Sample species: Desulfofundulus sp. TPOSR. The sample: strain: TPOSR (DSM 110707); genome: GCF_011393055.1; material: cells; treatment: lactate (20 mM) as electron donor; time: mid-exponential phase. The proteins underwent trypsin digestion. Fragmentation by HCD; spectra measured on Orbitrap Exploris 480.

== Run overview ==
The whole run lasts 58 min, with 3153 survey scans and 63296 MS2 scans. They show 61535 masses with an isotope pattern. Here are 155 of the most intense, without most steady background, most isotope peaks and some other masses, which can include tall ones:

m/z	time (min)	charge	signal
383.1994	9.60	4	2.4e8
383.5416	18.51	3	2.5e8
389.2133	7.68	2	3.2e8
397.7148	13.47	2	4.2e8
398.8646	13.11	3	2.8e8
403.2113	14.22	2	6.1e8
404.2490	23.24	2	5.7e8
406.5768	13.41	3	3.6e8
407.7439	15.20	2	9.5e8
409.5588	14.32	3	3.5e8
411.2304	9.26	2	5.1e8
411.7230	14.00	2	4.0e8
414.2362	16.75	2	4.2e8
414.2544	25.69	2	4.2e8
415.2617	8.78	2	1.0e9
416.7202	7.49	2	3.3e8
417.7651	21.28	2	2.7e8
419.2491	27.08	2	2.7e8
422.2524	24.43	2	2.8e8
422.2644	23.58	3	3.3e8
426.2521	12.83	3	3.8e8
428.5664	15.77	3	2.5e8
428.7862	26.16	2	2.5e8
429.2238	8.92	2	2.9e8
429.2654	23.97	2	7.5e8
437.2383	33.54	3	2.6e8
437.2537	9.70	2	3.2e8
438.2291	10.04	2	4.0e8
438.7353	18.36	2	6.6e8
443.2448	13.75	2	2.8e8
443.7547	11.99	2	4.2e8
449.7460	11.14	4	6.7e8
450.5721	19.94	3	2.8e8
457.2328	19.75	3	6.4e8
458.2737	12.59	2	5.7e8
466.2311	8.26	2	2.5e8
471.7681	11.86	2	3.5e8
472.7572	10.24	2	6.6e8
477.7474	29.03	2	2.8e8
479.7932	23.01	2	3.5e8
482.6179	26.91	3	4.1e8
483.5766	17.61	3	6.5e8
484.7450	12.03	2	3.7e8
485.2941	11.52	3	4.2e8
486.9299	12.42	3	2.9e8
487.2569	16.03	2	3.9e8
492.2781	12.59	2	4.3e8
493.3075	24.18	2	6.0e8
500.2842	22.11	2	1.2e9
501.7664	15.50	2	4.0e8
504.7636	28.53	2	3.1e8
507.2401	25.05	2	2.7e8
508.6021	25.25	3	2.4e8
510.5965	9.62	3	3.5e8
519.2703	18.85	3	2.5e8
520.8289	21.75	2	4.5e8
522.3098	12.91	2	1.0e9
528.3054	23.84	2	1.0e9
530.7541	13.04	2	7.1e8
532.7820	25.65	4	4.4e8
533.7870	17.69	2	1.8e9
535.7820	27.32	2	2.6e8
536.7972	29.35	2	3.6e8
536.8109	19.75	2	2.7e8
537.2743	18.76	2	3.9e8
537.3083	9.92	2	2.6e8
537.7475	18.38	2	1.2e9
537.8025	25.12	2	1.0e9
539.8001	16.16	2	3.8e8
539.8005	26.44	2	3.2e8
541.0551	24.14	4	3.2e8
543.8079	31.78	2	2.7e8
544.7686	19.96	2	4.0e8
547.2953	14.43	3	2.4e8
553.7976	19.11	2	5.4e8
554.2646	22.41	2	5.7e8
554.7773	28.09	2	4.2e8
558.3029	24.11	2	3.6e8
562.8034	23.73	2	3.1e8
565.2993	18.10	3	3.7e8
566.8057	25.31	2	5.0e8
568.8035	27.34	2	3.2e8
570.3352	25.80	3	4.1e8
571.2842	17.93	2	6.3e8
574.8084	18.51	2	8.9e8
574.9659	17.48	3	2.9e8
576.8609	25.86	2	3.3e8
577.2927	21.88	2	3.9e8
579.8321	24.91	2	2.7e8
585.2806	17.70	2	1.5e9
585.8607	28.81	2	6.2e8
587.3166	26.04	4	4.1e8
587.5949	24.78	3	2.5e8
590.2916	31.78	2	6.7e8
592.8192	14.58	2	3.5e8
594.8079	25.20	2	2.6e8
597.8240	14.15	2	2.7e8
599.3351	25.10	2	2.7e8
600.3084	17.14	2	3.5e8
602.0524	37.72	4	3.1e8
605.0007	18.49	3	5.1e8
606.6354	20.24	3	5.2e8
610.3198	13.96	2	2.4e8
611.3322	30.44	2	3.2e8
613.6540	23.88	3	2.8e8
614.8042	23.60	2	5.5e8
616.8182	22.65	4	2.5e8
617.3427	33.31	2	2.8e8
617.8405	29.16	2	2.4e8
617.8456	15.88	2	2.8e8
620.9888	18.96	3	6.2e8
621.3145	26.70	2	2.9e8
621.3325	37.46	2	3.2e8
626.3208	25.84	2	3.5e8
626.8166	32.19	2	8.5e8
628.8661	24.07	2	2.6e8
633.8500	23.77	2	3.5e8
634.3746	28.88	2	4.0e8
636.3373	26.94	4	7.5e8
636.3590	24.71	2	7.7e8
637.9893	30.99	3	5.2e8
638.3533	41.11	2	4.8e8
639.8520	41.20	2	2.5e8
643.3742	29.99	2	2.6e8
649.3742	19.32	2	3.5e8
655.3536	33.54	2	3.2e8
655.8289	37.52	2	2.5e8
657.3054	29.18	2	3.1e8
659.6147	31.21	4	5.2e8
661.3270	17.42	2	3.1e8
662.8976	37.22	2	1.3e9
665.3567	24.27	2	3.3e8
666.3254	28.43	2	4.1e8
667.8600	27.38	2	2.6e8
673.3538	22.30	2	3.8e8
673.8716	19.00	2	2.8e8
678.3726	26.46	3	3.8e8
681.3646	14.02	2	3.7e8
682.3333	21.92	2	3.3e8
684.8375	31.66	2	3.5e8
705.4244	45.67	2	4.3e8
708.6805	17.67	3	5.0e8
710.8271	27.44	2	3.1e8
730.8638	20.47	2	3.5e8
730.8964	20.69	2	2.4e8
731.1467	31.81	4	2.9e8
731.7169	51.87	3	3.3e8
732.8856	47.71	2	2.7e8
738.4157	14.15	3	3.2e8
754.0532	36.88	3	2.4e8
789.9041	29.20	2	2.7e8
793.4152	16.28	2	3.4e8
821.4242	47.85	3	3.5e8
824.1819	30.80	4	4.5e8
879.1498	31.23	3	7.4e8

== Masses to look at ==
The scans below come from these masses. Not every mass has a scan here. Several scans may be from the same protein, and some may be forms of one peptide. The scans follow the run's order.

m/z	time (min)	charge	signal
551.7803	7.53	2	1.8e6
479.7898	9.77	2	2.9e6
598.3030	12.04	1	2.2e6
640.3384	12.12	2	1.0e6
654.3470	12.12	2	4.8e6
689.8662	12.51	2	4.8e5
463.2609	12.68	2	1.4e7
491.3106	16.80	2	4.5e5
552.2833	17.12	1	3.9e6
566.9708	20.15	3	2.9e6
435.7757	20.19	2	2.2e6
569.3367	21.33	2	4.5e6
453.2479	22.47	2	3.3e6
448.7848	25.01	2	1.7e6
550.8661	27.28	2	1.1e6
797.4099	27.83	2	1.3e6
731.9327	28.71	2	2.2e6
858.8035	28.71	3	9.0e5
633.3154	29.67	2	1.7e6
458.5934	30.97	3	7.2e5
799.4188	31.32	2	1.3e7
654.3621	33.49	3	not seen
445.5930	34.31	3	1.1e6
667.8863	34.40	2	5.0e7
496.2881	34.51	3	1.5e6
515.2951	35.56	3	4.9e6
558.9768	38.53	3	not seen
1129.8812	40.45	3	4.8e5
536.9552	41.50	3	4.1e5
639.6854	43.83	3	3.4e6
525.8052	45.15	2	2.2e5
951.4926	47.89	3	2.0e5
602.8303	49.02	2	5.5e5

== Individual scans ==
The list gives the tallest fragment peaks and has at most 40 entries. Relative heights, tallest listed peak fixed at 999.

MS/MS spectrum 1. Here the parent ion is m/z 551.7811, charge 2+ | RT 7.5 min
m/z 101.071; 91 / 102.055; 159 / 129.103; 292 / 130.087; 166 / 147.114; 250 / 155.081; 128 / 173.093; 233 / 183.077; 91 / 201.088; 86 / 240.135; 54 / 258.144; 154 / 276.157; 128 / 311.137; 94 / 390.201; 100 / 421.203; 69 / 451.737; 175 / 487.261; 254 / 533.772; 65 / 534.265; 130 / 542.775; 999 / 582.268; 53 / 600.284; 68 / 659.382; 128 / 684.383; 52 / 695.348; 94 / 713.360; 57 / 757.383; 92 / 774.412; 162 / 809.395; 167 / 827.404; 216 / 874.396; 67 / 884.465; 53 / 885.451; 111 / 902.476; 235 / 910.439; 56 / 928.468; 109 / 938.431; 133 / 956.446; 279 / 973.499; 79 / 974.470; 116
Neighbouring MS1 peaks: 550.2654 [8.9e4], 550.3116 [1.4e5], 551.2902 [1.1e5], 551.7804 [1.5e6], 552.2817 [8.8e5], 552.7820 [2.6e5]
Assigned peaks: 542.775 = precursor-H2O++, 129.103 = y1-H2O+, 956.446 = b8+, 487.261 = y8++, 147.114 = y1+, 902.476 = y7+, 173.093 = a2+, 827.404 = b7+, 451.737 = y7++, 809.395 = b7-H2O+, 130.087 = y1-NH3+, 774.412 = y6+, 102.055 = a1+, 258.144 = y2-H2O+, 938.431 = b8-H2O+, 276.157 = y2+, 659.382 = y5+, 885.451 = y7-NH3+, 390.201 = y3+, 695.348 = b6-H2O+, 311.137 = b3-H2O+, 757.383 = y6-NH3+, 183.077 = b2-H2O+, 101.071 = immonium Q, 201.088 = b2+, 973.499 = y8+, 600.284 = b5+, 713.360 = b6+, 884.465 = y7-H2O+, 582.268 = b5-H2O+
Interpretation: EAQDRLNEK, 0.99

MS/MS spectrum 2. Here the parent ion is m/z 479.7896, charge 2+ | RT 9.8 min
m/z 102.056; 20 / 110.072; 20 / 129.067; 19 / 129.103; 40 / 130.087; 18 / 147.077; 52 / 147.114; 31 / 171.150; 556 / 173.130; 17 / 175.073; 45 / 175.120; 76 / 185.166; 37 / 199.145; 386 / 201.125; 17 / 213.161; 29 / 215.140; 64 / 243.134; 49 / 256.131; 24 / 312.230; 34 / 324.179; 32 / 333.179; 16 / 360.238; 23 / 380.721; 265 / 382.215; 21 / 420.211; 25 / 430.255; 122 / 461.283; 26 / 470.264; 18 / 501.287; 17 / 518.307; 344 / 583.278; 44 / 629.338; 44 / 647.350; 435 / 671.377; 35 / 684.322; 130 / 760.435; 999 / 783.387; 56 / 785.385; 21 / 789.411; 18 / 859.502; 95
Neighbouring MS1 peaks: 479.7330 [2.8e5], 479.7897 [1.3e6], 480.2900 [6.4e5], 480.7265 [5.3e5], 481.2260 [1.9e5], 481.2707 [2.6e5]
Assigned peaks: 760.435 = y7+, 171.150 = a2+, 647.350 = y6+, 199.145 = b2+, 518.307 = y5+, 380.721 = y7++, 430.255 = y8++, 859.502 = y8+, 175.120 = y1+, 215.140 = internal LE-CO, 243.134 = internal LE, 629.338 = y6-H2O+, 185.166 = internal VL-CO, 312.230 = b3+, 324.179 = y6++, 213.161 = internal VL, 461.283 = y4+, 360.238 = y3+, 102.056 = immonium E
Interpretation: VVLEGTGKR, 0.99

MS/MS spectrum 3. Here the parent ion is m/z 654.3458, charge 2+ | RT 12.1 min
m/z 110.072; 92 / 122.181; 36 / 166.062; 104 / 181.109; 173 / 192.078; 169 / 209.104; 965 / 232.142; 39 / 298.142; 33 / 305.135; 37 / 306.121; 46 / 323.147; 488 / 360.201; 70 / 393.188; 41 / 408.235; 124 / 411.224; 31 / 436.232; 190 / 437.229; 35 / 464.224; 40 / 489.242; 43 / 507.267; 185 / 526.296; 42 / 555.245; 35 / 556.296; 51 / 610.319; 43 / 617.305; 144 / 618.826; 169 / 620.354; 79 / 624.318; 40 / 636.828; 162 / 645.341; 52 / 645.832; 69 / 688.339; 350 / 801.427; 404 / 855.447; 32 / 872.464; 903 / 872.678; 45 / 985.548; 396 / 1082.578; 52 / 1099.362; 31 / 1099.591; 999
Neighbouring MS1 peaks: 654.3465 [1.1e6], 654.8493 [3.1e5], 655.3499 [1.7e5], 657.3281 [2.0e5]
Assigned peaks: 1099.591 = y10+, 209.104 = b2+, 872.464 = y8+, 323.147 = b3+, 801.427 = y7+, 985.548 = y9+, 688.339 = y6+, 436.232 = b4+, 507.267 = b5+, 181.109 = a2+, 618.826 = y11++, 617.305 = y5+, 408.235 = a4+, 110.072 = immonium H, 620.354 = b6+, 360.201 = y3+, 645.832 = precursor-NH3++, 645.341 = precursor-H2O++, 306.121 = b3-NH3+, 610.319 = y11-NH3++, 489.242 = y4+, 232.142 = y2+, 305.135 = b3-H2O+
Interpretation: AHNIALAQEQGR, 0.99

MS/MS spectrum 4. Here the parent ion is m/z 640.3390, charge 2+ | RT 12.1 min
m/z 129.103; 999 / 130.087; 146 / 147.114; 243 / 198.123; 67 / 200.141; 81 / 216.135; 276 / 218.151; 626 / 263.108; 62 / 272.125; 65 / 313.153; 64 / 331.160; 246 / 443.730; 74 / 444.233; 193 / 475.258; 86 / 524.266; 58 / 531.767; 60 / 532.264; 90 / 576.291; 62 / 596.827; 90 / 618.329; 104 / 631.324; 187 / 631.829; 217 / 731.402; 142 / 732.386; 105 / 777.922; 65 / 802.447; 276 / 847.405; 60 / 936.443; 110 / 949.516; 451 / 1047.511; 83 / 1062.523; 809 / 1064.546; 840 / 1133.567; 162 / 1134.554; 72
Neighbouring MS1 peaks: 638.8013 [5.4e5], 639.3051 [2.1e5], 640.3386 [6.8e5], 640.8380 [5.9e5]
Assigned peaks: 129.103 = y1-H2O+, 1064.546 = y9+, 1062.523 = b9+, 218.151 = y2+, 949.516 = y8+, 802.447 = y7+, 216.135 = b2+, 331.160 = b3+, 147.114 = y1+, 631.829 = precursor-NH3++, 631.324 = precursor-H2O++, 1133.567 = b10+, 130.087 = y1-NH3+, 731.402 = y6+, 618.329 = y5+, 596.827 = y10++, 475.258 = y8++, 1047.511 = y9-NH3+, 200.141 = y2-H2O+, 198.123 = b2-H2O+, 313.153 = b3-H2O+, 531.767 = b9++, 524.266 = y9-NH3++
Interpretation: SKDFALREDAK, 0.99

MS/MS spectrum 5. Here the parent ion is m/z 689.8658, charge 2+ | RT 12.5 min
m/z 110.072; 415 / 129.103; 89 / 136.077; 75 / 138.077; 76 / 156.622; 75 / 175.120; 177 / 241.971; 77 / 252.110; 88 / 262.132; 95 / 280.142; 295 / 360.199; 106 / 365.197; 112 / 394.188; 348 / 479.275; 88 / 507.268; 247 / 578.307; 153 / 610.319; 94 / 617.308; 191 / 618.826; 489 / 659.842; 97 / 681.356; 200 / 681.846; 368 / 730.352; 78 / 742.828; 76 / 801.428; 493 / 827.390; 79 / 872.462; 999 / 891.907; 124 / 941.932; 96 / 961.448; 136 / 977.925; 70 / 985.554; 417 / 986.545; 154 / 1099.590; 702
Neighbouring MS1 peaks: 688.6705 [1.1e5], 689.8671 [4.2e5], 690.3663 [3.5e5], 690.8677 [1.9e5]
Compared with scan 3, this peptide measures about 71.04 Da heavier. Shared peaks include that scan's y3+, y5+, y7+, y8+, y9+, y10+ and y11++. Moved by the same mass: scan 3's b2+ to 280.142 (b3+ here), b3+ to 394.188 (b4+ here), b4+ to 507.268 (b5+ here), b5+ to 578.307 (b6+ here).
Assigned peaks: 872.462 = y8+, 1099.590 = y10+, 801.428 = y7+, 618.826 = y11++, 985.554 = y9+, 110.072 = immonium H, 394.188 = b4+, 280.142 = b3+, 507.268 = b5+, 681.356 = precursor-NH3++, 617.308 = y5+, 175.120 = y1+, 578.307 = b6+, 365.197 = internal HNI, 360.199 = y3+, 262.132 = b3-H2O+, 610.319 = y11-NH3++, 252.110 = internal HN, 479.275 = a5+
Interpretation: AAHNIALAQEQGR, 0.99

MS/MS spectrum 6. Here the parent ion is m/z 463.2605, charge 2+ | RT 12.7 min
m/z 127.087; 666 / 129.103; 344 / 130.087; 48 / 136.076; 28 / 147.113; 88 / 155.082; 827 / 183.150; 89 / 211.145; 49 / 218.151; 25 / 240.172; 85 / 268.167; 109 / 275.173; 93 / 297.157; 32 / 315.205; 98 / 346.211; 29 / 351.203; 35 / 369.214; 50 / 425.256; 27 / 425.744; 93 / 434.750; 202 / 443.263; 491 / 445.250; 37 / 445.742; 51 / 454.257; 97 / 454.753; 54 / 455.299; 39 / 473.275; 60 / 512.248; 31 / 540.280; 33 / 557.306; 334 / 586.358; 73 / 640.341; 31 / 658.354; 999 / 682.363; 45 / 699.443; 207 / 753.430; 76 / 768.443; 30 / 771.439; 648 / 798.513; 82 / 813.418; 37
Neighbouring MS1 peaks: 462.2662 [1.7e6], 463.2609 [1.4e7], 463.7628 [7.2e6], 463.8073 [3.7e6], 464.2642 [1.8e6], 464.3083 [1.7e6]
Assigned peaks: 658.354 = y7+, 155.082 = b2+, 127.087 = a2+, 771.439 = y8+, 443.263 = y5+, 129.103 = y1-H2O+, 557.306 = y6+, 434.750 = y9++, 268.167 = b3+, 454.257 = precursor-H2O++, 425.744 = y9-H2O++, 275.173 = y3+, 183.150 = internal PL-CO, 147.113 = y1+, 240.172 = a3+, 753.430 = y8-H2O+, 369.214 = b4+, 211.145 = internal PL, 130.087 = y1-NH3+, 351.203 = b4-H2O+, 540.280 = y6-NH3+, 297.157 = internal PAGA, 640.341 = y7-H2O+, 346.211 = y4+, 218.151 = y2+
Interpretation: GPLTNPAGAK, 0.99

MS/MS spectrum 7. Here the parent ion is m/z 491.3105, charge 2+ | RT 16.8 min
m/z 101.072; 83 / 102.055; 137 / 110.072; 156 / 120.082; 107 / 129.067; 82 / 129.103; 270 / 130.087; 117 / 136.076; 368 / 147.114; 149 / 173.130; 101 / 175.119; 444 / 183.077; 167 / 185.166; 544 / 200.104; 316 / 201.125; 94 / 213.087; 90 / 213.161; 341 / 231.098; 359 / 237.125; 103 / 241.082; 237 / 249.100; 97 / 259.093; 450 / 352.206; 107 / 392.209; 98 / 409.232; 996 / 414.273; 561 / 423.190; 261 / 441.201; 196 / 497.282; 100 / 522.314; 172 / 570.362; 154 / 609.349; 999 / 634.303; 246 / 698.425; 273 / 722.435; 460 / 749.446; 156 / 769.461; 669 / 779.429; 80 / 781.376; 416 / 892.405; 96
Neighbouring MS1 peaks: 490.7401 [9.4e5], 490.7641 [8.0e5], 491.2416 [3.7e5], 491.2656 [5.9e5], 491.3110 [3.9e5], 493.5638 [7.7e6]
Assigned peaks: 769.461 = y9+, 414.273 = y4+, 185.166 = a2+, 213.161 = b2+, 200.104 = internal AGA, 698.425 = y8+, 129.103 = y1-H2O+, 570.362 = y6+, 147.114 = y1+, 130.087 = y1-NH3+, 201.125 = y2-NH3+
Interpretation: VLAGAGVPVAK, 0.99

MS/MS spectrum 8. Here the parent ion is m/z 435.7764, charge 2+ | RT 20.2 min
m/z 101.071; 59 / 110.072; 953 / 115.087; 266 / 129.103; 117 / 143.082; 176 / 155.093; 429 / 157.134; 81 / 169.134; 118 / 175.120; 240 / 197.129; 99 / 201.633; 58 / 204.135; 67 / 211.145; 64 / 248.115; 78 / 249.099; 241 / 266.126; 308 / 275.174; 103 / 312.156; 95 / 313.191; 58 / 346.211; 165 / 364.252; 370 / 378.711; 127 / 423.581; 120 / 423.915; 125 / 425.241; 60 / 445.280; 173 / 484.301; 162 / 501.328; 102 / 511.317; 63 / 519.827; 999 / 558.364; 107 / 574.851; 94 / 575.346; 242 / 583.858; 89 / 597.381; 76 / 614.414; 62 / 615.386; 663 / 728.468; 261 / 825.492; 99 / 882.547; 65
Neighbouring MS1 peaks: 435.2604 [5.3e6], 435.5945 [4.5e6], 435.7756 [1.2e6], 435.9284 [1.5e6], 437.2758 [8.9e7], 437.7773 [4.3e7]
Assigned peaks: 615.386 = y7+, 115.087 = a2+, 728.468 = y8+, 143.082 = b2+, 445.280 = y5+, 346.211 = y4+, 129.103 = y1-H2O+, 558.364 = y6+, 275.174 = y3+, 204.135 = y2+, 313.191 = b4+
Interpretation: AALGLVAAGK, 0.99

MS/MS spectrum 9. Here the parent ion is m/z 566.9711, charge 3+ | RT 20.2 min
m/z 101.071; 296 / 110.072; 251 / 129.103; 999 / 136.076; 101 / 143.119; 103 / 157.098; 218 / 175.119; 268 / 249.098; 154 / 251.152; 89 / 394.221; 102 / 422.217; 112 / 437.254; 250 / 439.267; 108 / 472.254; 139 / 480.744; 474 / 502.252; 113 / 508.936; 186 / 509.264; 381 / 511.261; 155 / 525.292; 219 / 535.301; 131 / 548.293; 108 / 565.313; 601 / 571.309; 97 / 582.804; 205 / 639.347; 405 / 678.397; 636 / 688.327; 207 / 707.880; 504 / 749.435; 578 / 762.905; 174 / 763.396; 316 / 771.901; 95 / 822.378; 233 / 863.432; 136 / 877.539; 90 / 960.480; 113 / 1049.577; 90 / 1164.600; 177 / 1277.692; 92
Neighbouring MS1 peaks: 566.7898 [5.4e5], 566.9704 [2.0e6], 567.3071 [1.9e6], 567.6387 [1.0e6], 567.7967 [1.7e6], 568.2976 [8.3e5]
Assigned peaks: 129.103 = a2+, 678.397 = y5+, 565.313 = y4+, 749.435 = y6+, 707.880 = y12++, 639.347 = y11++, 763.396 = y13-NH3++, 101.071 = immonium Q, 175.119 = y1+, 110.072 = immonium H, 437.254 = y3+, 822.378 = b8+, 525.292 = y9++, 157.098 = b2+, 582.804 = y10++, 1164.600 = y10+, 762.905 = b14++, 511.261 = b10++, 472.254 = y12+++, 535.301 = b5+, 502.252 = b10-H2O++, 422.217 = b4+, 439.267 = y7++, 394.221 = a4+, 136.076 = immonium Y, 771.901 = y13++, 1277.692 = y11+, 1049.577 = y9+, 877.539 = y7+, 251.152 = internal HL
Interpretation: GVQHLDGDKALQYVR, 0.75; alternatively none of these, 0.25

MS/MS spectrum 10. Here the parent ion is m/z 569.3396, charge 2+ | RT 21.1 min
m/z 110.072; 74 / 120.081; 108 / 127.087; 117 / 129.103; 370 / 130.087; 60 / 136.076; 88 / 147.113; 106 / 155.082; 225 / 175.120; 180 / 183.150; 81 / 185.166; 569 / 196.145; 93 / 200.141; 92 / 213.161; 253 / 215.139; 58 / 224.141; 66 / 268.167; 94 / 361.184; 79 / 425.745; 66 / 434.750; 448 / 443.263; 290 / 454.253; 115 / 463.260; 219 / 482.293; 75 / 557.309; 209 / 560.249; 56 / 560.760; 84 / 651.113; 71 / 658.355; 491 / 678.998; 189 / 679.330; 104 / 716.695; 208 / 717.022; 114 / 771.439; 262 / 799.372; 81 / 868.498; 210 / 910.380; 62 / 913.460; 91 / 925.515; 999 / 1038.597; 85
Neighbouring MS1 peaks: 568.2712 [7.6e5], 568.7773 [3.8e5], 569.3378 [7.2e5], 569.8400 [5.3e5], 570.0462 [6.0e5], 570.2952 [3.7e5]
Against scan 6, this peptide measures about 212.16 Da heavier. Recurring here: that scan's y1+, y5+, y6+, y7+, y8+ and y9++.
Assigned peaks: 925.515 = y10+, 185.166 = a2+, 658.355 = y7+, 434.750 = y9++, 129.103 = y1-H2O+, 443.263 = y5+, 771.439 = y8+, 213.161 = b2+, 155.082 = internal GP, 463.260 = y10++, 868.498 = y9+, 557.309 = y6+, 127.087 = internal GP-CO, 454.253 = y10-H2O++, 147.113 = y1+, 268.167 = internal LGP, 200.141 = y2-H2O+, 1038.597 = y11+, 425.745 = y9-H2O++, 130.087 = y1-NH3+, 215.139 = internal LT
Interpretation: VLGPLTNPAGAK, 0.99

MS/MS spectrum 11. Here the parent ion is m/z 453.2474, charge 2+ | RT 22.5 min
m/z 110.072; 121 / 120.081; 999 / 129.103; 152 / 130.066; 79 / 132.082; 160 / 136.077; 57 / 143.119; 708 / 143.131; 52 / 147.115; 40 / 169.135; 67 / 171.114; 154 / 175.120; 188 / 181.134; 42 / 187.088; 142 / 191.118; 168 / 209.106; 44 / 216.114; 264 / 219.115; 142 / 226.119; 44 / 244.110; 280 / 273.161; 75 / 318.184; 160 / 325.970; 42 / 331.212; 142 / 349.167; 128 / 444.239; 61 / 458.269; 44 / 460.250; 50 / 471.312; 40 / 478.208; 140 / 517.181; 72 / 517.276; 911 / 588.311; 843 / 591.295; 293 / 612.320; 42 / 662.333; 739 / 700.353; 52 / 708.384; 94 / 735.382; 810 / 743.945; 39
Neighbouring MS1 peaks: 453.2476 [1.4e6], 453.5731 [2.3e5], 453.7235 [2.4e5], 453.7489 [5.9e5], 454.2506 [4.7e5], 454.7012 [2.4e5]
Assigned peaks: 120.081 = immonium F, 517.276 = b6+, 588.311 = y6+, 735.382 = y7+, 143.119 = a2+, 175.120 = y1+, 191.118 = internal FA-CO, 318.184 = b3+, 171.114 = b2+, 219.115 = internal FA, 444.239 = precursor-H2O++, 460.250 = b5+
Interpretation: GLFAAGDVR, 0.50; alternatively GIFAAGDVR, 0.50
Mass alone cannot separate the I and L versions.

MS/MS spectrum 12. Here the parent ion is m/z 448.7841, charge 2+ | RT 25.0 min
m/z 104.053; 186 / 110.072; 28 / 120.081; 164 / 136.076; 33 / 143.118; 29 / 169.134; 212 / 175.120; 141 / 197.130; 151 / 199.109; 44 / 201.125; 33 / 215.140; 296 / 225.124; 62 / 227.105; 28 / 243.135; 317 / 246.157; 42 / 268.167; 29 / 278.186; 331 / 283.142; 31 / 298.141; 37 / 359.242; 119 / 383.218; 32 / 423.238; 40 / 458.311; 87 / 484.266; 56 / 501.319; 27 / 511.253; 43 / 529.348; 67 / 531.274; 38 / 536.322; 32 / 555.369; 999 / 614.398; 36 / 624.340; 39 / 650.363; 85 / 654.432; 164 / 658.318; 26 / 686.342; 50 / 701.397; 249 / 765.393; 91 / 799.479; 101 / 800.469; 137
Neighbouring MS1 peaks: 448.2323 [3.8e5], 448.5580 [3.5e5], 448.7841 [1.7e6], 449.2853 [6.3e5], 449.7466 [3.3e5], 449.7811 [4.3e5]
Assigned peaks: 555.369 = y5+, 278.186 = y5++, 243.135 = b2+, 215.140 = a2+, 169.134 = internal VP-CO, 654.432 = y6+, 197.130 = internal VP, 175.120 = y1+, 359.242 = y3+, 458.311 = y4+, 225.124 = b2-H2O+, 246.157 = y2+
Interpretation: ELVPVIAR, 0.99

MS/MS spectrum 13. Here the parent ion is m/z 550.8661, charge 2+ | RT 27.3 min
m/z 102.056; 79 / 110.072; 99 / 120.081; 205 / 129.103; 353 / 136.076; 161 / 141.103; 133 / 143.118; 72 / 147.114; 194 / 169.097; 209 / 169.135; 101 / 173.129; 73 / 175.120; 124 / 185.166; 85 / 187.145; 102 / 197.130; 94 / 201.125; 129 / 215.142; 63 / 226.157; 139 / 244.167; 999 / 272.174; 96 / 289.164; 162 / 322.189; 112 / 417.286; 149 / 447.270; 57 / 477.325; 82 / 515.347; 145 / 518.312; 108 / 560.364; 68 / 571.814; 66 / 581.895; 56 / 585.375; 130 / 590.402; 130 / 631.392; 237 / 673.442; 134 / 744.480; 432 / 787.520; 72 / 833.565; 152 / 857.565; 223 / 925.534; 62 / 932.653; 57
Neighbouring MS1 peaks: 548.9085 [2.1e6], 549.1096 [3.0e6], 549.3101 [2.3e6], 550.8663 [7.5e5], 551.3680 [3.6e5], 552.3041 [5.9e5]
Assigned peaks: 244.167 = y2+, 744.480 = b7+, 129.103 = y1-H2O+, 631.392 = b6+, 857.565 = b8+, 169.097 = b2+, 147.114 = y1+, 833.565 = y7+, 417.286 = y7++, 515.347 = y9++, 226.157 = y2-H2O+, 673.442 = internal PVHLLL, 141.103 = a2+, 518.312 = b5+, 169.135 = internal PV-CO, 110.072 = immonium H, 197.130 = internal PV
Interpretation: APVHLLLIPK, 0.99

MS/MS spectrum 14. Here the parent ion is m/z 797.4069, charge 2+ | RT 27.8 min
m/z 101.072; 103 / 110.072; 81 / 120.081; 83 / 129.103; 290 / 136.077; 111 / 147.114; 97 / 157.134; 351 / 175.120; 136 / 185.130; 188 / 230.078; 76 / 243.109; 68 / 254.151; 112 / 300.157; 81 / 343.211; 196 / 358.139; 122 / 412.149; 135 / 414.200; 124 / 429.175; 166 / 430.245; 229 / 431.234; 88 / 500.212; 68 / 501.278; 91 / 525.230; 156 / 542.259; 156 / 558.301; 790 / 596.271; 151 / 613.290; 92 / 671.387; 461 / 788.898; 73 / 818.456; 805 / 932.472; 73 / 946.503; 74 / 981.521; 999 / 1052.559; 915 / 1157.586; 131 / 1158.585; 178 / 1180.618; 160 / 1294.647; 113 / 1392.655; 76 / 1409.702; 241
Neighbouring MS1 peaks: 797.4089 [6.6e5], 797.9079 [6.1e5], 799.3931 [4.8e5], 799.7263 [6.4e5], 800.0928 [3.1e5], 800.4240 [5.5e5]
Assigned peaks: 981.521 = y9+, 1052.559 = y10+, 818.456 = y8+, 558.301 = y6+, 671.387 = y7+, 157.134 = a2+, 430.245 = y4+, 343.211 = y3+, 185.130 = b2+, 429.175 = internal DNQA, 1180.618 = y11+, 525.230 = b5-NH3+, 542.259 = b5+, 596.271 = b6-NH3+, 175.120 = y1+, 414.200 = b4+, 358.139 = internal DNQ, 136.077 = immonium Y, 101.072 = immonium Q, 501.278 = y5+, 120.081 = immonium F, 300.157 = b3+, 1392.655 = y13-NH3+, 230.078 = internal DN, 788.898 = precursor-NH3++, 243.109 = internal NQ
Interpretation: AIDNQAYFIGASPAR, 0.99

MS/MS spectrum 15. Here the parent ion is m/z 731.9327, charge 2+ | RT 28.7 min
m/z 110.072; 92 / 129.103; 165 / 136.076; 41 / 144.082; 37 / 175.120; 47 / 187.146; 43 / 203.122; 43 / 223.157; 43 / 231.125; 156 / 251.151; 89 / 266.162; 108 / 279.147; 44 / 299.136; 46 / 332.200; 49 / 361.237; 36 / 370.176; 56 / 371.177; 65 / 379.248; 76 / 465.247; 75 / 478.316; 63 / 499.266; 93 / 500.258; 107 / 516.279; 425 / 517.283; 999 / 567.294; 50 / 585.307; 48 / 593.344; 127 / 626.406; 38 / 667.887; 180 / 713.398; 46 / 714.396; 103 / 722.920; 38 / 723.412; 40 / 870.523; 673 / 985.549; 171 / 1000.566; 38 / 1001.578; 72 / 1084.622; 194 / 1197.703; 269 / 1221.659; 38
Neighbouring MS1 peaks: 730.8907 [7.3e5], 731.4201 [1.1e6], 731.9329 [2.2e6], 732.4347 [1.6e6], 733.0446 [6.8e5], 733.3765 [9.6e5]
Assigned peaks: 870.523 = y7+, 1197.703 = y10+, 1084.622 = y9+, 667.887 = y11++, 985.549 = y8+, 593.344 = b5+, 266.162 = b2+, 110.072 = immonium H, 251.151 = internal HL, 379.248 = b3+, 465.247 = internal HLVD, 478.316 = b4+, 175.120 = y1+, 223.157 = internal HL-CO, 626.406 = y5+, 361.237 = b3-H2O+
Interpretation: KHLVDPFPLLQR, 0.99

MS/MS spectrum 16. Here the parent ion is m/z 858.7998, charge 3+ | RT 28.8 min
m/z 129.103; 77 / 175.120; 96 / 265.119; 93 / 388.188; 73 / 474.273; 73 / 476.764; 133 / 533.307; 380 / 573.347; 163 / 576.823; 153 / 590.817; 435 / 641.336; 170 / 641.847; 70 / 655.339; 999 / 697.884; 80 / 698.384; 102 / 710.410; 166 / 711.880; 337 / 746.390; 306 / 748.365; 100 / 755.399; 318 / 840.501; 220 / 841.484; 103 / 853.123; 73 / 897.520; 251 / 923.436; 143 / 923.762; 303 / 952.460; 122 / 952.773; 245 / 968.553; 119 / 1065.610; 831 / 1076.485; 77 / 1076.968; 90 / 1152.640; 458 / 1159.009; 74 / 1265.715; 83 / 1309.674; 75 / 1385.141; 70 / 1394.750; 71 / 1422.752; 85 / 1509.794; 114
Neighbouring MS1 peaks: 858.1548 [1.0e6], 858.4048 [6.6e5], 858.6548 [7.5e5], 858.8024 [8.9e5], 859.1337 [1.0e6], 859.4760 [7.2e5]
Assigned peaks: 655.339 = b13++, 1065.610 = b11+, 1152.640 = y12+, 590.817 = b12++, 533.307 = b11++, 711.880 = b14++, 755.399 = b15++, 746.390 = b15-H2O++, 897.520 = y9+, 840.501 = y8+, 710.410 = b6+, 573.347 = b5+, 576.823 = y12++, 476.764 = b10++, 968.553 = y10+, 1509.794 = b15+, 698.384 = y14++ isotope, 175.120 = y1+, 1422.752 = b14+, 1265.715 = y13+, 697.884 = y14++, 1309.674 = b13+, 474.273 = y4+, 853.123 = precursor-NH3+++, 1394.750 = y14+
Interpretation: RAFVVHGAGGLDEISPAGPAVVAEVR, 0.99

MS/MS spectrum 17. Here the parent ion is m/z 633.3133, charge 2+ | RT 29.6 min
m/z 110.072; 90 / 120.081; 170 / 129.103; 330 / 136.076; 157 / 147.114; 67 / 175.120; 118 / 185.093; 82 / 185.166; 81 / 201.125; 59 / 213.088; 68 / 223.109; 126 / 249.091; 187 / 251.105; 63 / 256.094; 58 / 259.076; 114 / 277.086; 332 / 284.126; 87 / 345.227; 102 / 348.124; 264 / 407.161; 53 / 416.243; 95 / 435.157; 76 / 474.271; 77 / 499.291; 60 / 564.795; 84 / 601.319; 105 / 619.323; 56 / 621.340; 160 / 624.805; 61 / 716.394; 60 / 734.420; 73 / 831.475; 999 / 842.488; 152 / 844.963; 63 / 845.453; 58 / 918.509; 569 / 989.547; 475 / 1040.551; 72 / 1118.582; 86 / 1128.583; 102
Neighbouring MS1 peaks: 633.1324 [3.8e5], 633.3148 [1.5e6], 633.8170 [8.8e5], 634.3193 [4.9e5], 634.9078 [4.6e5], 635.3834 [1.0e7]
Assigned peaks: none
Interpretation: no reliable match

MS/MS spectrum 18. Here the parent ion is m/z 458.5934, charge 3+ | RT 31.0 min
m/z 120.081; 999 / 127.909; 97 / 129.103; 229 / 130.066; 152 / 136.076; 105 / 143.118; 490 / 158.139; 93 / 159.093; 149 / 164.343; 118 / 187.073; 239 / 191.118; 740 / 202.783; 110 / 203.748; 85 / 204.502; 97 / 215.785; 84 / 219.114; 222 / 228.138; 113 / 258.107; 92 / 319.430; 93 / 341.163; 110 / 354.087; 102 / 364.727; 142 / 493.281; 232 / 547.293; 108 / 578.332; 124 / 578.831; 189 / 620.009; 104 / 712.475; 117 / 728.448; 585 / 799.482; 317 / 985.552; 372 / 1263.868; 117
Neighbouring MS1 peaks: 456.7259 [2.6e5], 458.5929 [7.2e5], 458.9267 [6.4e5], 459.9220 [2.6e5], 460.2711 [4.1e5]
Assigned peaks: 120.081 = immonium F, 191.118 = a2+, 728.448 = y6+, 985.552 = y9+, 799.482 = y7+, 187.073 = internal GE, 493.281 = y9++, 129.103 = y1-H2O+, 219.114 = b2+, 159.093 = immonium W, 364.727 = y6++, 578.332 = y11++, 341.163 = internal PGW, 258.107 = internal GEA
Interpretation: AFGLGEAPGWLKK, 0.85; alternatively none of these, 0.15

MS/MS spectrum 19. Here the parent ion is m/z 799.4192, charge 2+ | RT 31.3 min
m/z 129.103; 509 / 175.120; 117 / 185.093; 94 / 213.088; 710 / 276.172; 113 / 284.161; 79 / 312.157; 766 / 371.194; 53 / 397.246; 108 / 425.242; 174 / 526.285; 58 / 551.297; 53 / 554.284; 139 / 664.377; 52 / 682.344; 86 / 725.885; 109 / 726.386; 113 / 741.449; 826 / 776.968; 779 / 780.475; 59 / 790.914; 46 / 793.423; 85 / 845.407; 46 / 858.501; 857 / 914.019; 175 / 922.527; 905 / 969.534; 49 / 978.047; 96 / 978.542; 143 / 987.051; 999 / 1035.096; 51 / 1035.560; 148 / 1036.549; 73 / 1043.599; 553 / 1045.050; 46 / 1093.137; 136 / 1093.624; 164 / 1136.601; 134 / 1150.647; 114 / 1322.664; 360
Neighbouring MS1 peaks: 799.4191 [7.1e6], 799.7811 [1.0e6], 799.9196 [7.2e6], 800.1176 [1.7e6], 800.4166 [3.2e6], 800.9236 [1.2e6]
Assigned peaks: 1322.664 = y12+, 1035.560 = y9+, 1136.601 = y10+, 175.120 = y1+, 276.172 = b2+, 726.386 = y13++ isotope, 725.885 = y13++, 793.423 = y7+, 551.297 = y5+, 664.377 = y6+
Interpretation: FKGETIEEITGFAR, 0.90

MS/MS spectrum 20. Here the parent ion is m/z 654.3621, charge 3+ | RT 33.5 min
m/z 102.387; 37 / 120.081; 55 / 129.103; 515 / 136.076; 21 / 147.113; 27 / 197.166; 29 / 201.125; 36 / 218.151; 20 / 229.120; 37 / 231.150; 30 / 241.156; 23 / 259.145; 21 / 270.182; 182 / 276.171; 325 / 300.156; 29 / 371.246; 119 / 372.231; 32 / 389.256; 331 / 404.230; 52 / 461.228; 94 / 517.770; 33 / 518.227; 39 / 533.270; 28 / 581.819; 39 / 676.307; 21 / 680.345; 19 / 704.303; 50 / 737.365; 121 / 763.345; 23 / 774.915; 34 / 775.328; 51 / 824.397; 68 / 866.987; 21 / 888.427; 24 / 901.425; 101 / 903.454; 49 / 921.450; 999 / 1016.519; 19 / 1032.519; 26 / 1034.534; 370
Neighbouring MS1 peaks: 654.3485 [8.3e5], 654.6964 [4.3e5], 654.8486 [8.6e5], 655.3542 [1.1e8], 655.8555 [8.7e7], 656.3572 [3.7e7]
Assigned peaks: 229.120 = b2+, 201.125 = a2+, 774.915 = y15++, 300.156 = b3+, 866.987 = y17++
Interpretation: DLALGLAAHNIALAQEQGR, 0.45; alternatively AFLELLKTFVHEEWAK, 0.15; alternatively none of these, 0.40
Another sequence also explains some of the peaks.

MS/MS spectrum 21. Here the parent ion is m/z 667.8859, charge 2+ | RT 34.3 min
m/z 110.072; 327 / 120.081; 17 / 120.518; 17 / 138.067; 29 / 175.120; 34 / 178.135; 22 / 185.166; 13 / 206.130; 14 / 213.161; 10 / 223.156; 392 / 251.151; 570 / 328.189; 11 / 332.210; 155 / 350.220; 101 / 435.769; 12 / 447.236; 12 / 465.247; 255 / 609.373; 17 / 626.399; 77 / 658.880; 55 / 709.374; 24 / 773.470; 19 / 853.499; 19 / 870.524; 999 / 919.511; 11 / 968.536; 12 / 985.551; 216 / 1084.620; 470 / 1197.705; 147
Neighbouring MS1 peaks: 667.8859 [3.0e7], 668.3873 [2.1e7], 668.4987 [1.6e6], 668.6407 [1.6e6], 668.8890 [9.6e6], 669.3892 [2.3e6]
Compared with scan 15, this peptide measures about 128.09 Da lighter. Recurring here: that scan's y1+, y5+, y7+, y8+, y9+ and y10+. Moved by the same mass: that scan's b3+ to 251.151 (b2+ here), b4+ to 350.220 (b3+ here), b5+ to 465.247 (b4+ here).
Assigned peaks: 870.524 = y7+, 251.151 = b2+, 1084.620 = y9+, 223.156 = a2+, 110.072 = immonium H, 465.247 = b4+, 985.551 = y8+, 332.210 = b3-H2O+, 1197.705 = y10+, 350.220 = b3+, 626.399 = y5+, 658.880 = precursor-H2O++, 175.120 = y1+, 709.374 = b6+, 853.499 = y7-NH3+, 773.470 = y6+, 609.373 = y5-NH3+, 120.081 = immonium F, 185.166 = internal LV-CO, 435.769 = y7++, 447.236 = b4-H2O+, 328.189 = internal LVD, 919.511 = b8+, 213.161 = internal LV
Interpretation: HLVDPFPLLQR, 0.99

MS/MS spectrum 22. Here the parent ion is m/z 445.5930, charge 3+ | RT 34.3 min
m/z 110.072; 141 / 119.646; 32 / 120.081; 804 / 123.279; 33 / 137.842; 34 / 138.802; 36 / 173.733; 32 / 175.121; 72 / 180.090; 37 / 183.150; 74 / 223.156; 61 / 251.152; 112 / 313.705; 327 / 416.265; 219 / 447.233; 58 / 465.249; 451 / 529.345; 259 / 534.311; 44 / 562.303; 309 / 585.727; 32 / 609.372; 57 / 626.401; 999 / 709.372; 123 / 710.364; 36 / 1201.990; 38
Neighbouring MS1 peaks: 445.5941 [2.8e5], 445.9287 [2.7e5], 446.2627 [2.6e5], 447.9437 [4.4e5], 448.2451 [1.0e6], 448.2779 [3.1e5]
Same neutral mass as scan 21, in a different charge state and at about the same time. Recurring here: that scan's b2+, b4+, b6+, y1+ and y5+.
Assigned peaks: 626.401 = y5+, 120.081 = immonium F, 465.249 = b4+, 313.705 = y5++, 562.303 = b5+, 529.345 = y4+, 416.265 = y3+, 110.072 = immonium H, 709.372 = b6+, 251.152 = b2+, 175.121 = y1+, 223.156 = a2+, 609.372 = y5-NH3+, 534.311 = a5+
Interpretation: HLVDPFPLLQR, 0.99

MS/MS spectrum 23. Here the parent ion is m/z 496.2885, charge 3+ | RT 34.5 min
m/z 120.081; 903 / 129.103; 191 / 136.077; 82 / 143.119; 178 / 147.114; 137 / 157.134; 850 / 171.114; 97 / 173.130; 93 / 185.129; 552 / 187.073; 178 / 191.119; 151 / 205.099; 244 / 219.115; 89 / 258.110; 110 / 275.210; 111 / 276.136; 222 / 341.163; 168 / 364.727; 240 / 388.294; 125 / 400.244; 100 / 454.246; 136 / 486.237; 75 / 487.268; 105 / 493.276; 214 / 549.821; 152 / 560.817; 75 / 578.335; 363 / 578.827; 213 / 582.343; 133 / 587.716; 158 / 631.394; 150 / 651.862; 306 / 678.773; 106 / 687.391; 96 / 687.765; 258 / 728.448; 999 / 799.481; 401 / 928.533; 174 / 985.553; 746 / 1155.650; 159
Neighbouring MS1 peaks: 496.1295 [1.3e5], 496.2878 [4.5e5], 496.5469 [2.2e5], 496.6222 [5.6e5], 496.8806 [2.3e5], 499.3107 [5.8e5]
Compared with scan 18, the neutral mass is about 113.09 Da heavier. The peaks in common include scan 18's y6+, y6++, y7+, y9+, y9++ and y11++.
Assigned peaks: 728.448 = y6+, 120.081 = immonium F, 157.134 = a2+, 985.553 = y9+, 185.129 = b2+, 799.481 = y7+, 578.335 = y11++, 651.862 = y12++, 205.099 = internal FG, 364.727 = y6++, 276.136 = internal AFG, 493.276 = y9++, 129.103 = y1-H2O+, 143.119 = internal GL-CO, 187.073 = internal GE, 928.533 = y8+, 341.163 = internal PGW, 1155.650 = y11+, 549.821 = y10++, 191.119 = internal AF-CO, 631.394 = y5+, 147.114 = y1+, 454.246 = internal PGWL, 582.343 = internal PGWLK, 388.294 = y3+, 275.210 = y2+, 258.110 = internal GEA, 400.244 = y7++, 171.114 = internal GL, 687.391 = y13++, 219.115 = internal AF
Interpretation: LAFGLGEAPGWLKK, 0.99

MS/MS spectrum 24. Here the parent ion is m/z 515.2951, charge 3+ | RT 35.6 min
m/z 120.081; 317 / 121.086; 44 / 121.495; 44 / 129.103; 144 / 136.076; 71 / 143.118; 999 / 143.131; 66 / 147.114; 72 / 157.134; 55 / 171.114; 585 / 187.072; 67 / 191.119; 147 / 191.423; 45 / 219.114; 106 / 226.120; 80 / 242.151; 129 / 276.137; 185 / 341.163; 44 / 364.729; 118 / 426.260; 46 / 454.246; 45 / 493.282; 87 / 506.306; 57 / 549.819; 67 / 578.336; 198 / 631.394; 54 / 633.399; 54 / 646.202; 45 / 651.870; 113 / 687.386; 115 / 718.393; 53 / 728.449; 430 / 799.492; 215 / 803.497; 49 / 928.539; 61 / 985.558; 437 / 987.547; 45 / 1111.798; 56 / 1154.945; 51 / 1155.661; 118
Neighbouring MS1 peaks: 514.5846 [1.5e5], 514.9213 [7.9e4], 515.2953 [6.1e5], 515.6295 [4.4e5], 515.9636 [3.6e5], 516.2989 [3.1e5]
Compared with scan 23, this peptide measures about 57.02 Da heavier. The peaks in common include that scan's y8+, y9+, y9++, y10++, y11+, y11++, y12++ and y13++. Shifted by that mass: that scan's b2+ to 242.151 (b3+ here).
Assigned peaks: 143.118 = a2+, 171.114 = b2+, 985.558 = y9+, 728.449 = y6+, 120.081 = immonium F, 799.492 = y7+, 578.336 = y11++, 276.137 = internal AFG, 191.119 = internal AF-CO, 129.103 = y1-H2O+, 242.151 = b3+, 364.729 = y6++, 1155.661 = y11+, 687.386 = y13++, 651.870 = y12++, 219.114 = internal AF, 493.282 = y9++, 226.120 = internal APG, 147.114 = y1+, 187.072 = internal GE, 549.819 = y10++, 928.539 = y8+, 631.394 = y5+, 454.246 = internal PGWL, 341.163 = internal PGW, 121.086 = immonium F isotope
Interpretation: GLAFGLGEAPGWLKK, 0.99

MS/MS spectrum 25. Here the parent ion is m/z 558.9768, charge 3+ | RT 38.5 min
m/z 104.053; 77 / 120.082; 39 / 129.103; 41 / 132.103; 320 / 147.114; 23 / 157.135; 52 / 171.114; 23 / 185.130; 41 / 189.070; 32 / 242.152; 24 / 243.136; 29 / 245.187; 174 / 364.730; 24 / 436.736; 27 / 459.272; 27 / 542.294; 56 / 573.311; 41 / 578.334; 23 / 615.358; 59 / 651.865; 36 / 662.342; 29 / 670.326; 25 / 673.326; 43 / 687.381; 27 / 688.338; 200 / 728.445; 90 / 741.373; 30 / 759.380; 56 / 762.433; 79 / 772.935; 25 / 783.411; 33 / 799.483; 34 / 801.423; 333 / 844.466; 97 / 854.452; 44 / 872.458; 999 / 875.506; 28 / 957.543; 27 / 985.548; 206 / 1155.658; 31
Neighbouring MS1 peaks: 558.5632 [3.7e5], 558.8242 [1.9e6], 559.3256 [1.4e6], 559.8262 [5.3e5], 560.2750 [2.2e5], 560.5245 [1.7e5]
Compared with scan 24, this peptide measures about 131.05 Da heavier. Recurring here: that scan's y6+, y6++, y7+, y9+, y11+, y11++, y12++ and y13++.
Assigned peaks: 985.548 = y9+, 728.445 = y6+, 104.053 = immonium M, 129.103 = y1-H2O+, 120.082 = immonium F, 651.865 = y12++, 799.483 = y7+, 189.070 = b2+, 1155.658 = y11+, 687.381 = y13++, 364.730 = y6++, 147.114 = y1+, 578.334 = y11++
Interpretation: MGLAFGLGEAPGWLKK, 0.99

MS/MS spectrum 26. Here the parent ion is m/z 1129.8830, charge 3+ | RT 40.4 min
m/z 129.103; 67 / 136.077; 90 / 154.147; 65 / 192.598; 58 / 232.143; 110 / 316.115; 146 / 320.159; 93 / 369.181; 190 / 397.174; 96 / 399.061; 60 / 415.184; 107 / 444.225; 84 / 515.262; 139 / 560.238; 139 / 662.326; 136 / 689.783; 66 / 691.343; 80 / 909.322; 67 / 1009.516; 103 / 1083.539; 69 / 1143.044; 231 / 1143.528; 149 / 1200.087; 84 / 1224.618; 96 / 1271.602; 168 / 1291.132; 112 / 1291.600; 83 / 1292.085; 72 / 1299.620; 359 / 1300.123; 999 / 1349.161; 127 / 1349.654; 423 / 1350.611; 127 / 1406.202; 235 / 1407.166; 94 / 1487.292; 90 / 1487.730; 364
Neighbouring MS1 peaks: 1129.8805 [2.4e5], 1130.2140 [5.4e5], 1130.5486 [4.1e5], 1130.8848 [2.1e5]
Assigned peaks: 1300.123 = y24++ isotope, 1299.620 = y24++, 316.115 = b3+, 515.262 = y5+, 560.238 = b5-H2O+, 662.326 = y6+, 1349.161 = y25++, 1291.132 = y24-NH3++, 232.143 = y2+, 415.184 = b4+, 1009.516 = y9+, 1224.618 = y11+, 397.174 = b4-H2O+, 136.077 = immonium Y, 444.225 = y4+, 691.343 = b6+
Interpretation: EEGVYLVGGSLPERDGDQVYNTSFIFAPDGR, 0.90

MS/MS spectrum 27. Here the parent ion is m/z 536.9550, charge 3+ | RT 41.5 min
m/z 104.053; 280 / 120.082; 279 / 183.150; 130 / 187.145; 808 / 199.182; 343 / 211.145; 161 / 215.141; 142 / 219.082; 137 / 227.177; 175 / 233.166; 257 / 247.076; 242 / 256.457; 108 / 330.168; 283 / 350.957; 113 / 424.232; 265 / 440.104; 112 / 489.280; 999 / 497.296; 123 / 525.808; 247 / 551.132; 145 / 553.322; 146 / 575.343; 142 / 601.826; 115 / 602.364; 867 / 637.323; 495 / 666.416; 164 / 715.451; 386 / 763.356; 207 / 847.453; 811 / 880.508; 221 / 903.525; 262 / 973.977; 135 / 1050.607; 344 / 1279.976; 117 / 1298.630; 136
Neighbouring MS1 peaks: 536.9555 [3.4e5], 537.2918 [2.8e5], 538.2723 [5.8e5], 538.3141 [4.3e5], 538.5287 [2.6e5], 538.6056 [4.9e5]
Assigned peaks: 489.280 = y4+, 602.364 = y5+, 715.451 = y6+, 104.053 = immonium M, 120.082 = immonium F, 903.525 = y8+, 233.166 = a2+, 763.356 = b8+
Interpretation: FIDSSGVGMLLSQVR, 0.90

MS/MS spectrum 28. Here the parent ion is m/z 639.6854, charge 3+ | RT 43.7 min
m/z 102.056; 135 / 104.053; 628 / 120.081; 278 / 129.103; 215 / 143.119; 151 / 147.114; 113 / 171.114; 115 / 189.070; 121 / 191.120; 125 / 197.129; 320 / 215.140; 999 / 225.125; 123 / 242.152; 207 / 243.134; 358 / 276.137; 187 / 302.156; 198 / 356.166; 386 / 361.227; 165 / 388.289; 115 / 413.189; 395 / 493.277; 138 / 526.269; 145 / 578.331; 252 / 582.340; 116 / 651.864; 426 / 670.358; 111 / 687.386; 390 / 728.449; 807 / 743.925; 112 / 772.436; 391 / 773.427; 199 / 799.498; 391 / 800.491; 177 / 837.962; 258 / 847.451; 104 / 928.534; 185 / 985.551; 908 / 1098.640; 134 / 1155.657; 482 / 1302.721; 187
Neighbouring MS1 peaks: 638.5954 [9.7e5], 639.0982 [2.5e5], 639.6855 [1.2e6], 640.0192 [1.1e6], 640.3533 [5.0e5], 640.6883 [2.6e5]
Relative to scan 25, this peptide measures about 242.13 Da heavier. Shared peaks include scan 25's y1+, y6+, y7+, y9+, y11+, y11++, y12++ and y13++.
Assigned peaks: 215.140 = a2+, 985.551 = y9+, 728.449 = y6+, 104.053 = immonium M, 1155.657 = y11+, 651.864 = y12++, 413.189 = b4-H2O+, 799.498 = y7+, 772.436 = y15++, 687.386 = y13++, 356.166 = b3-H2O+, 243.134 = b2+, 120.081 = immonium F, 837.962 = y16++, 578.331 = y11++, 129.103 = y1-H2O+, 242.152 = internal GLA, 302.156 = internal LMG, 276.137 = internal AFG, 1302.721 = y12+, 928.534 = y8+, 143.119 = internal GL-CO, 526.269 = b5-H2O+, 493.277 = y9++, 102.056 = a1+, 1098.640 = y10+, 225.125 = b2-H2O+, 189.070 = internal MG, 582.340 = internal PGWLK, 171.114 = internal GL, 388.289 = y3+, 147.114 = y1+, 743.925 = y14++
Interpretation: ELMGLAFGLGEAPGWLKK, 0.99

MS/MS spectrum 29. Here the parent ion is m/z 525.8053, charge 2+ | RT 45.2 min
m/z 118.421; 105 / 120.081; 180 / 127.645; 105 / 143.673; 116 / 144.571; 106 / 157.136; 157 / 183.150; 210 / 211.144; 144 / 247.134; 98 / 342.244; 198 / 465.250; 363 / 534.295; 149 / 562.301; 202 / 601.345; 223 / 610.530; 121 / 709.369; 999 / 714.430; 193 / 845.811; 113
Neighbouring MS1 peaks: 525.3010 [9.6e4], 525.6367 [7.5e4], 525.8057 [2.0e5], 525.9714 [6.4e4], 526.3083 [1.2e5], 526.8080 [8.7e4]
Against scan 22, this peptide measures about 284.16 Da lighter. Shared peaks include that scan's b4+, b5+ and b6+. Shifted by that mass: that scan's y5+ to 342.244 (y3+ here).
Assigned peaks: 709.369 = b6+, 465.250 = b4+, 183.150 = internal PL-CO, 562.301 = b5+, 342.244 = y3+, 120.081 = immonium F, 211.144 = internal PL
Interpretation: HLVDPFPLL, 0.60; alternatively none of these, 0.40

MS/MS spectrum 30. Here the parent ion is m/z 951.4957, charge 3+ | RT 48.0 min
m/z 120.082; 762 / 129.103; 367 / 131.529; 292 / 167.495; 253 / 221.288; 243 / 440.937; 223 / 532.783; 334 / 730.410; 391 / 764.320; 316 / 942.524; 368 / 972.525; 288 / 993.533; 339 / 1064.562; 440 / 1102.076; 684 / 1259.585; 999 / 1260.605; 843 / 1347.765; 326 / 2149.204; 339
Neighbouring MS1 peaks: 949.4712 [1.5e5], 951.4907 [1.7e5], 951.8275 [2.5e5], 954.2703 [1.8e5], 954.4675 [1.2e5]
Assigned peaks: 1259.585 = y12+, 120.082 = immonium F, 1064.562 = b10+, 730.410 = y7+, 129.103 = y1-H2O+, 993.533 = b9+, 532.783 = b10++, 1347.765 = b13+, 972.525 = y9+
Interpretation: FYKQGNLAAALLGFVGDDNQGLNGLEK, 0.60; alternatively none of these, 0.40

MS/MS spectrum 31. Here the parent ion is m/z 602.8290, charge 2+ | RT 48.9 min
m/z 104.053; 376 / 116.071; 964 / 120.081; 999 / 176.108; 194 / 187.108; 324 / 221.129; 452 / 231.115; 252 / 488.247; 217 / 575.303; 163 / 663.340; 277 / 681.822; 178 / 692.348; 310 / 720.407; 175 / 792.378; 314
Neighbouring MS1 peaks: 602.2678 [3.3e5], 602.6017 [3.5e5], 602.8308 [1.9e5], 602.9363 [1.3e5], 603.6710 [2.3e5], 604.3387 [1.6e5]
Assigned peaks: 116.071 = y1+, 187.108 = y2+, 792.378 = b7+, 663.340 = b6+
Interpretation: TDVYALELLAP, 0.90

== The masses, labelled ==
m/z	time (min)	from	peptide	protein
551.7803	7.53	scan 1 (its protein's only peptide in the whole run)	EAQDRLNEK	protein-glutamate O-methyltransferase (A0A1M6FV83) (rests on one peptide)
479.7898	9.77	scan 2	VVLEGTGKR	Stage V sporulation protein D (Sporulation-specific penicillin-binding protein) (A0A1M6BAJ0)
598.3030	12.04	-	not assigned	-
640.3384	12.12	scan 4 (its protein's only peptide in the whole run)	SKDFALREDAK	Transcriptional regulator, TraR/DksA family (A0A1M6H809) (rests on one peptide)
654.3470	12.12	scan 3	AHNIALAQEQGR	Heterodisulfide reductase subunit B (A0A1M6DU41)
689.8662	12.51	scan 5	AAHNIALAQEQGR	Heterodisulfide reductase subunit B (A0A1M6DU41)
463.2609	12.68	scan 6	GPLTNPAGAK	trpD
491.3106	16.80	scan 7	VLAGAGVPVAK	trpD
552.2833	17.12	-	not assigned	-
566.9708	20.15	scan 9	GVQHLDGDKALQYVR (uncertain)	-
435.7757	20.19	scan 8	AALGLVAAGK	trpD
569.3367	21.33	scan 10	VLGPLTNPAGAK	trpD
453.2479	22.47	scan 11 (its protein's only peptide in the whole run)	GLFAAGDVR (I or L uncertain)	Thioredoxin reductase (A0A1M6DIU9) (rests on one peptide)
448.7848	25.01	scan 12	ELVPVIAR	trpD
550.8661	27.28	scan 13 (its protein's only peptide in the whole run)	APVHLLLIPK	Histidine triad (HIT) family protein (A0A1M6AAM8) (rests on one peptide)
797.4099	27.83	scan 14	AIDNQAYFIGASPAR	Predicted amidohydrolase (A0A1M6IJ36)
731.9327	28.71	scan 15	KHLVDPFPLLQR	Heterodisulfide reductase subunit B (A0A1M6DU41)
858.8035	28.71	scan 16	RAFVVHGAGGLDEISPAGPAVVAEVR	trpD
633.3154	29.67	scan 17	not assigned	-
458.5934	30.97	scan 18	AFGLGEAPGWLKK	Heterodisulfide reductase subunit B (A0A1M6DU41)
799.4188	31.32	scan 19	FKGETIEEITGFAR	trpD
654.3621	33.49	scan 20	DLALGLAAHNIALAQEQGR (only a guess)	Heterodisulfide reductase subunit B (A0A1M6DU41), if the peptide is right
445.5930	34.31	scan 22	HLVDPFPLLQR	Heterodisulfide reductase subunit B (A0A1M6DU41)
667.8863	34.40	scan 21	HLVDPFPLLQR	Heterodisulfide reductase subunit B (A0A1M6DU41)
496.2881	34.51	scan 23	LAFGLGEAPGWLKK	Heterodisulfide reductase subunit B (A0A1M6DU41)
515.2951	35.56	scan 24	GLAFGLGEAPGWLKK	Heterodisulfide reductase subunit B (A0A1M6DU41)
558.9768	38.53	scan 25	MGLAFGLGEAPGWLKK	Heterodisulfide reductase subunit B (A0A1M6DU41)
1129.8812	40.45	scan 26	EEGVYLVGGSLPERDGDQVYNTSFIFAPDGR	Predicted amidohydrolase (A0A1M6IJ36)
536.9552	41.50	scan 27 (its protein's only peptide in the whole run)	FIDSSGVGMLLSQVR	STAS domain-containing protein (A0A6N7IU98) (rests on one peptide)
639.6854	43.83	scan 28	ELMGLAFGLGEAPGWLKK	Heterodisulfide reductase subunit B (A0A1M6DU41)
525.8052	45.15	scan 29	HLVDPFPLL (uncertain)	Heterodisulfide reductase subunit B (A0A1M6DU41), if the peptide is right
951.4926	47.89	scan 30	FYKQGNLAAALLGFVGDDNQGLNGLEK (uncertain)	Stage V sporulation protein D (Sporulation-specific penicillin-binding protein) (A0A1M6BAJ0), if the peptide is right
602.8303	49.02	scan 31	TDVYALELLAP	Predicted amidohydrolase (A0A1M6IJ36)

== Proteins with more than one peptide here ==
- Scans 3, 5, 15, 18, 21, 22, 23, 24, 25 and 28: 9 peptides of Heterodisulfide reductase subunit B (SAMN02745219_00999, A0A1M6DU41, Desulfofundulus thermosubterraneus). These scans cover residues 59-71 and 250-278 of its 283 residues. Scans 20 and 29 may belong here too.
- Scans 6, 7, 8, 10, 12, 16 and 19: 7 peptides of Anthranilate phosphoribosyltransferase (trpD, A0A1M6HGI6, Desulfofundulus thermosubterraneus). These scans cover residues 46-59, 98-108, 177-188, 198-205, 214-239 and 294-303 of its 344 residues.
- Scans 14, 26 and 31: 3 peptides of Predicted amidohydrolase (SAMN02745219_02345, A0A1M6IJ36, Desulfofundulus thermosubterraneus). These scans cover residues 76-106, 197-211 and 267-277 of its 277 residues.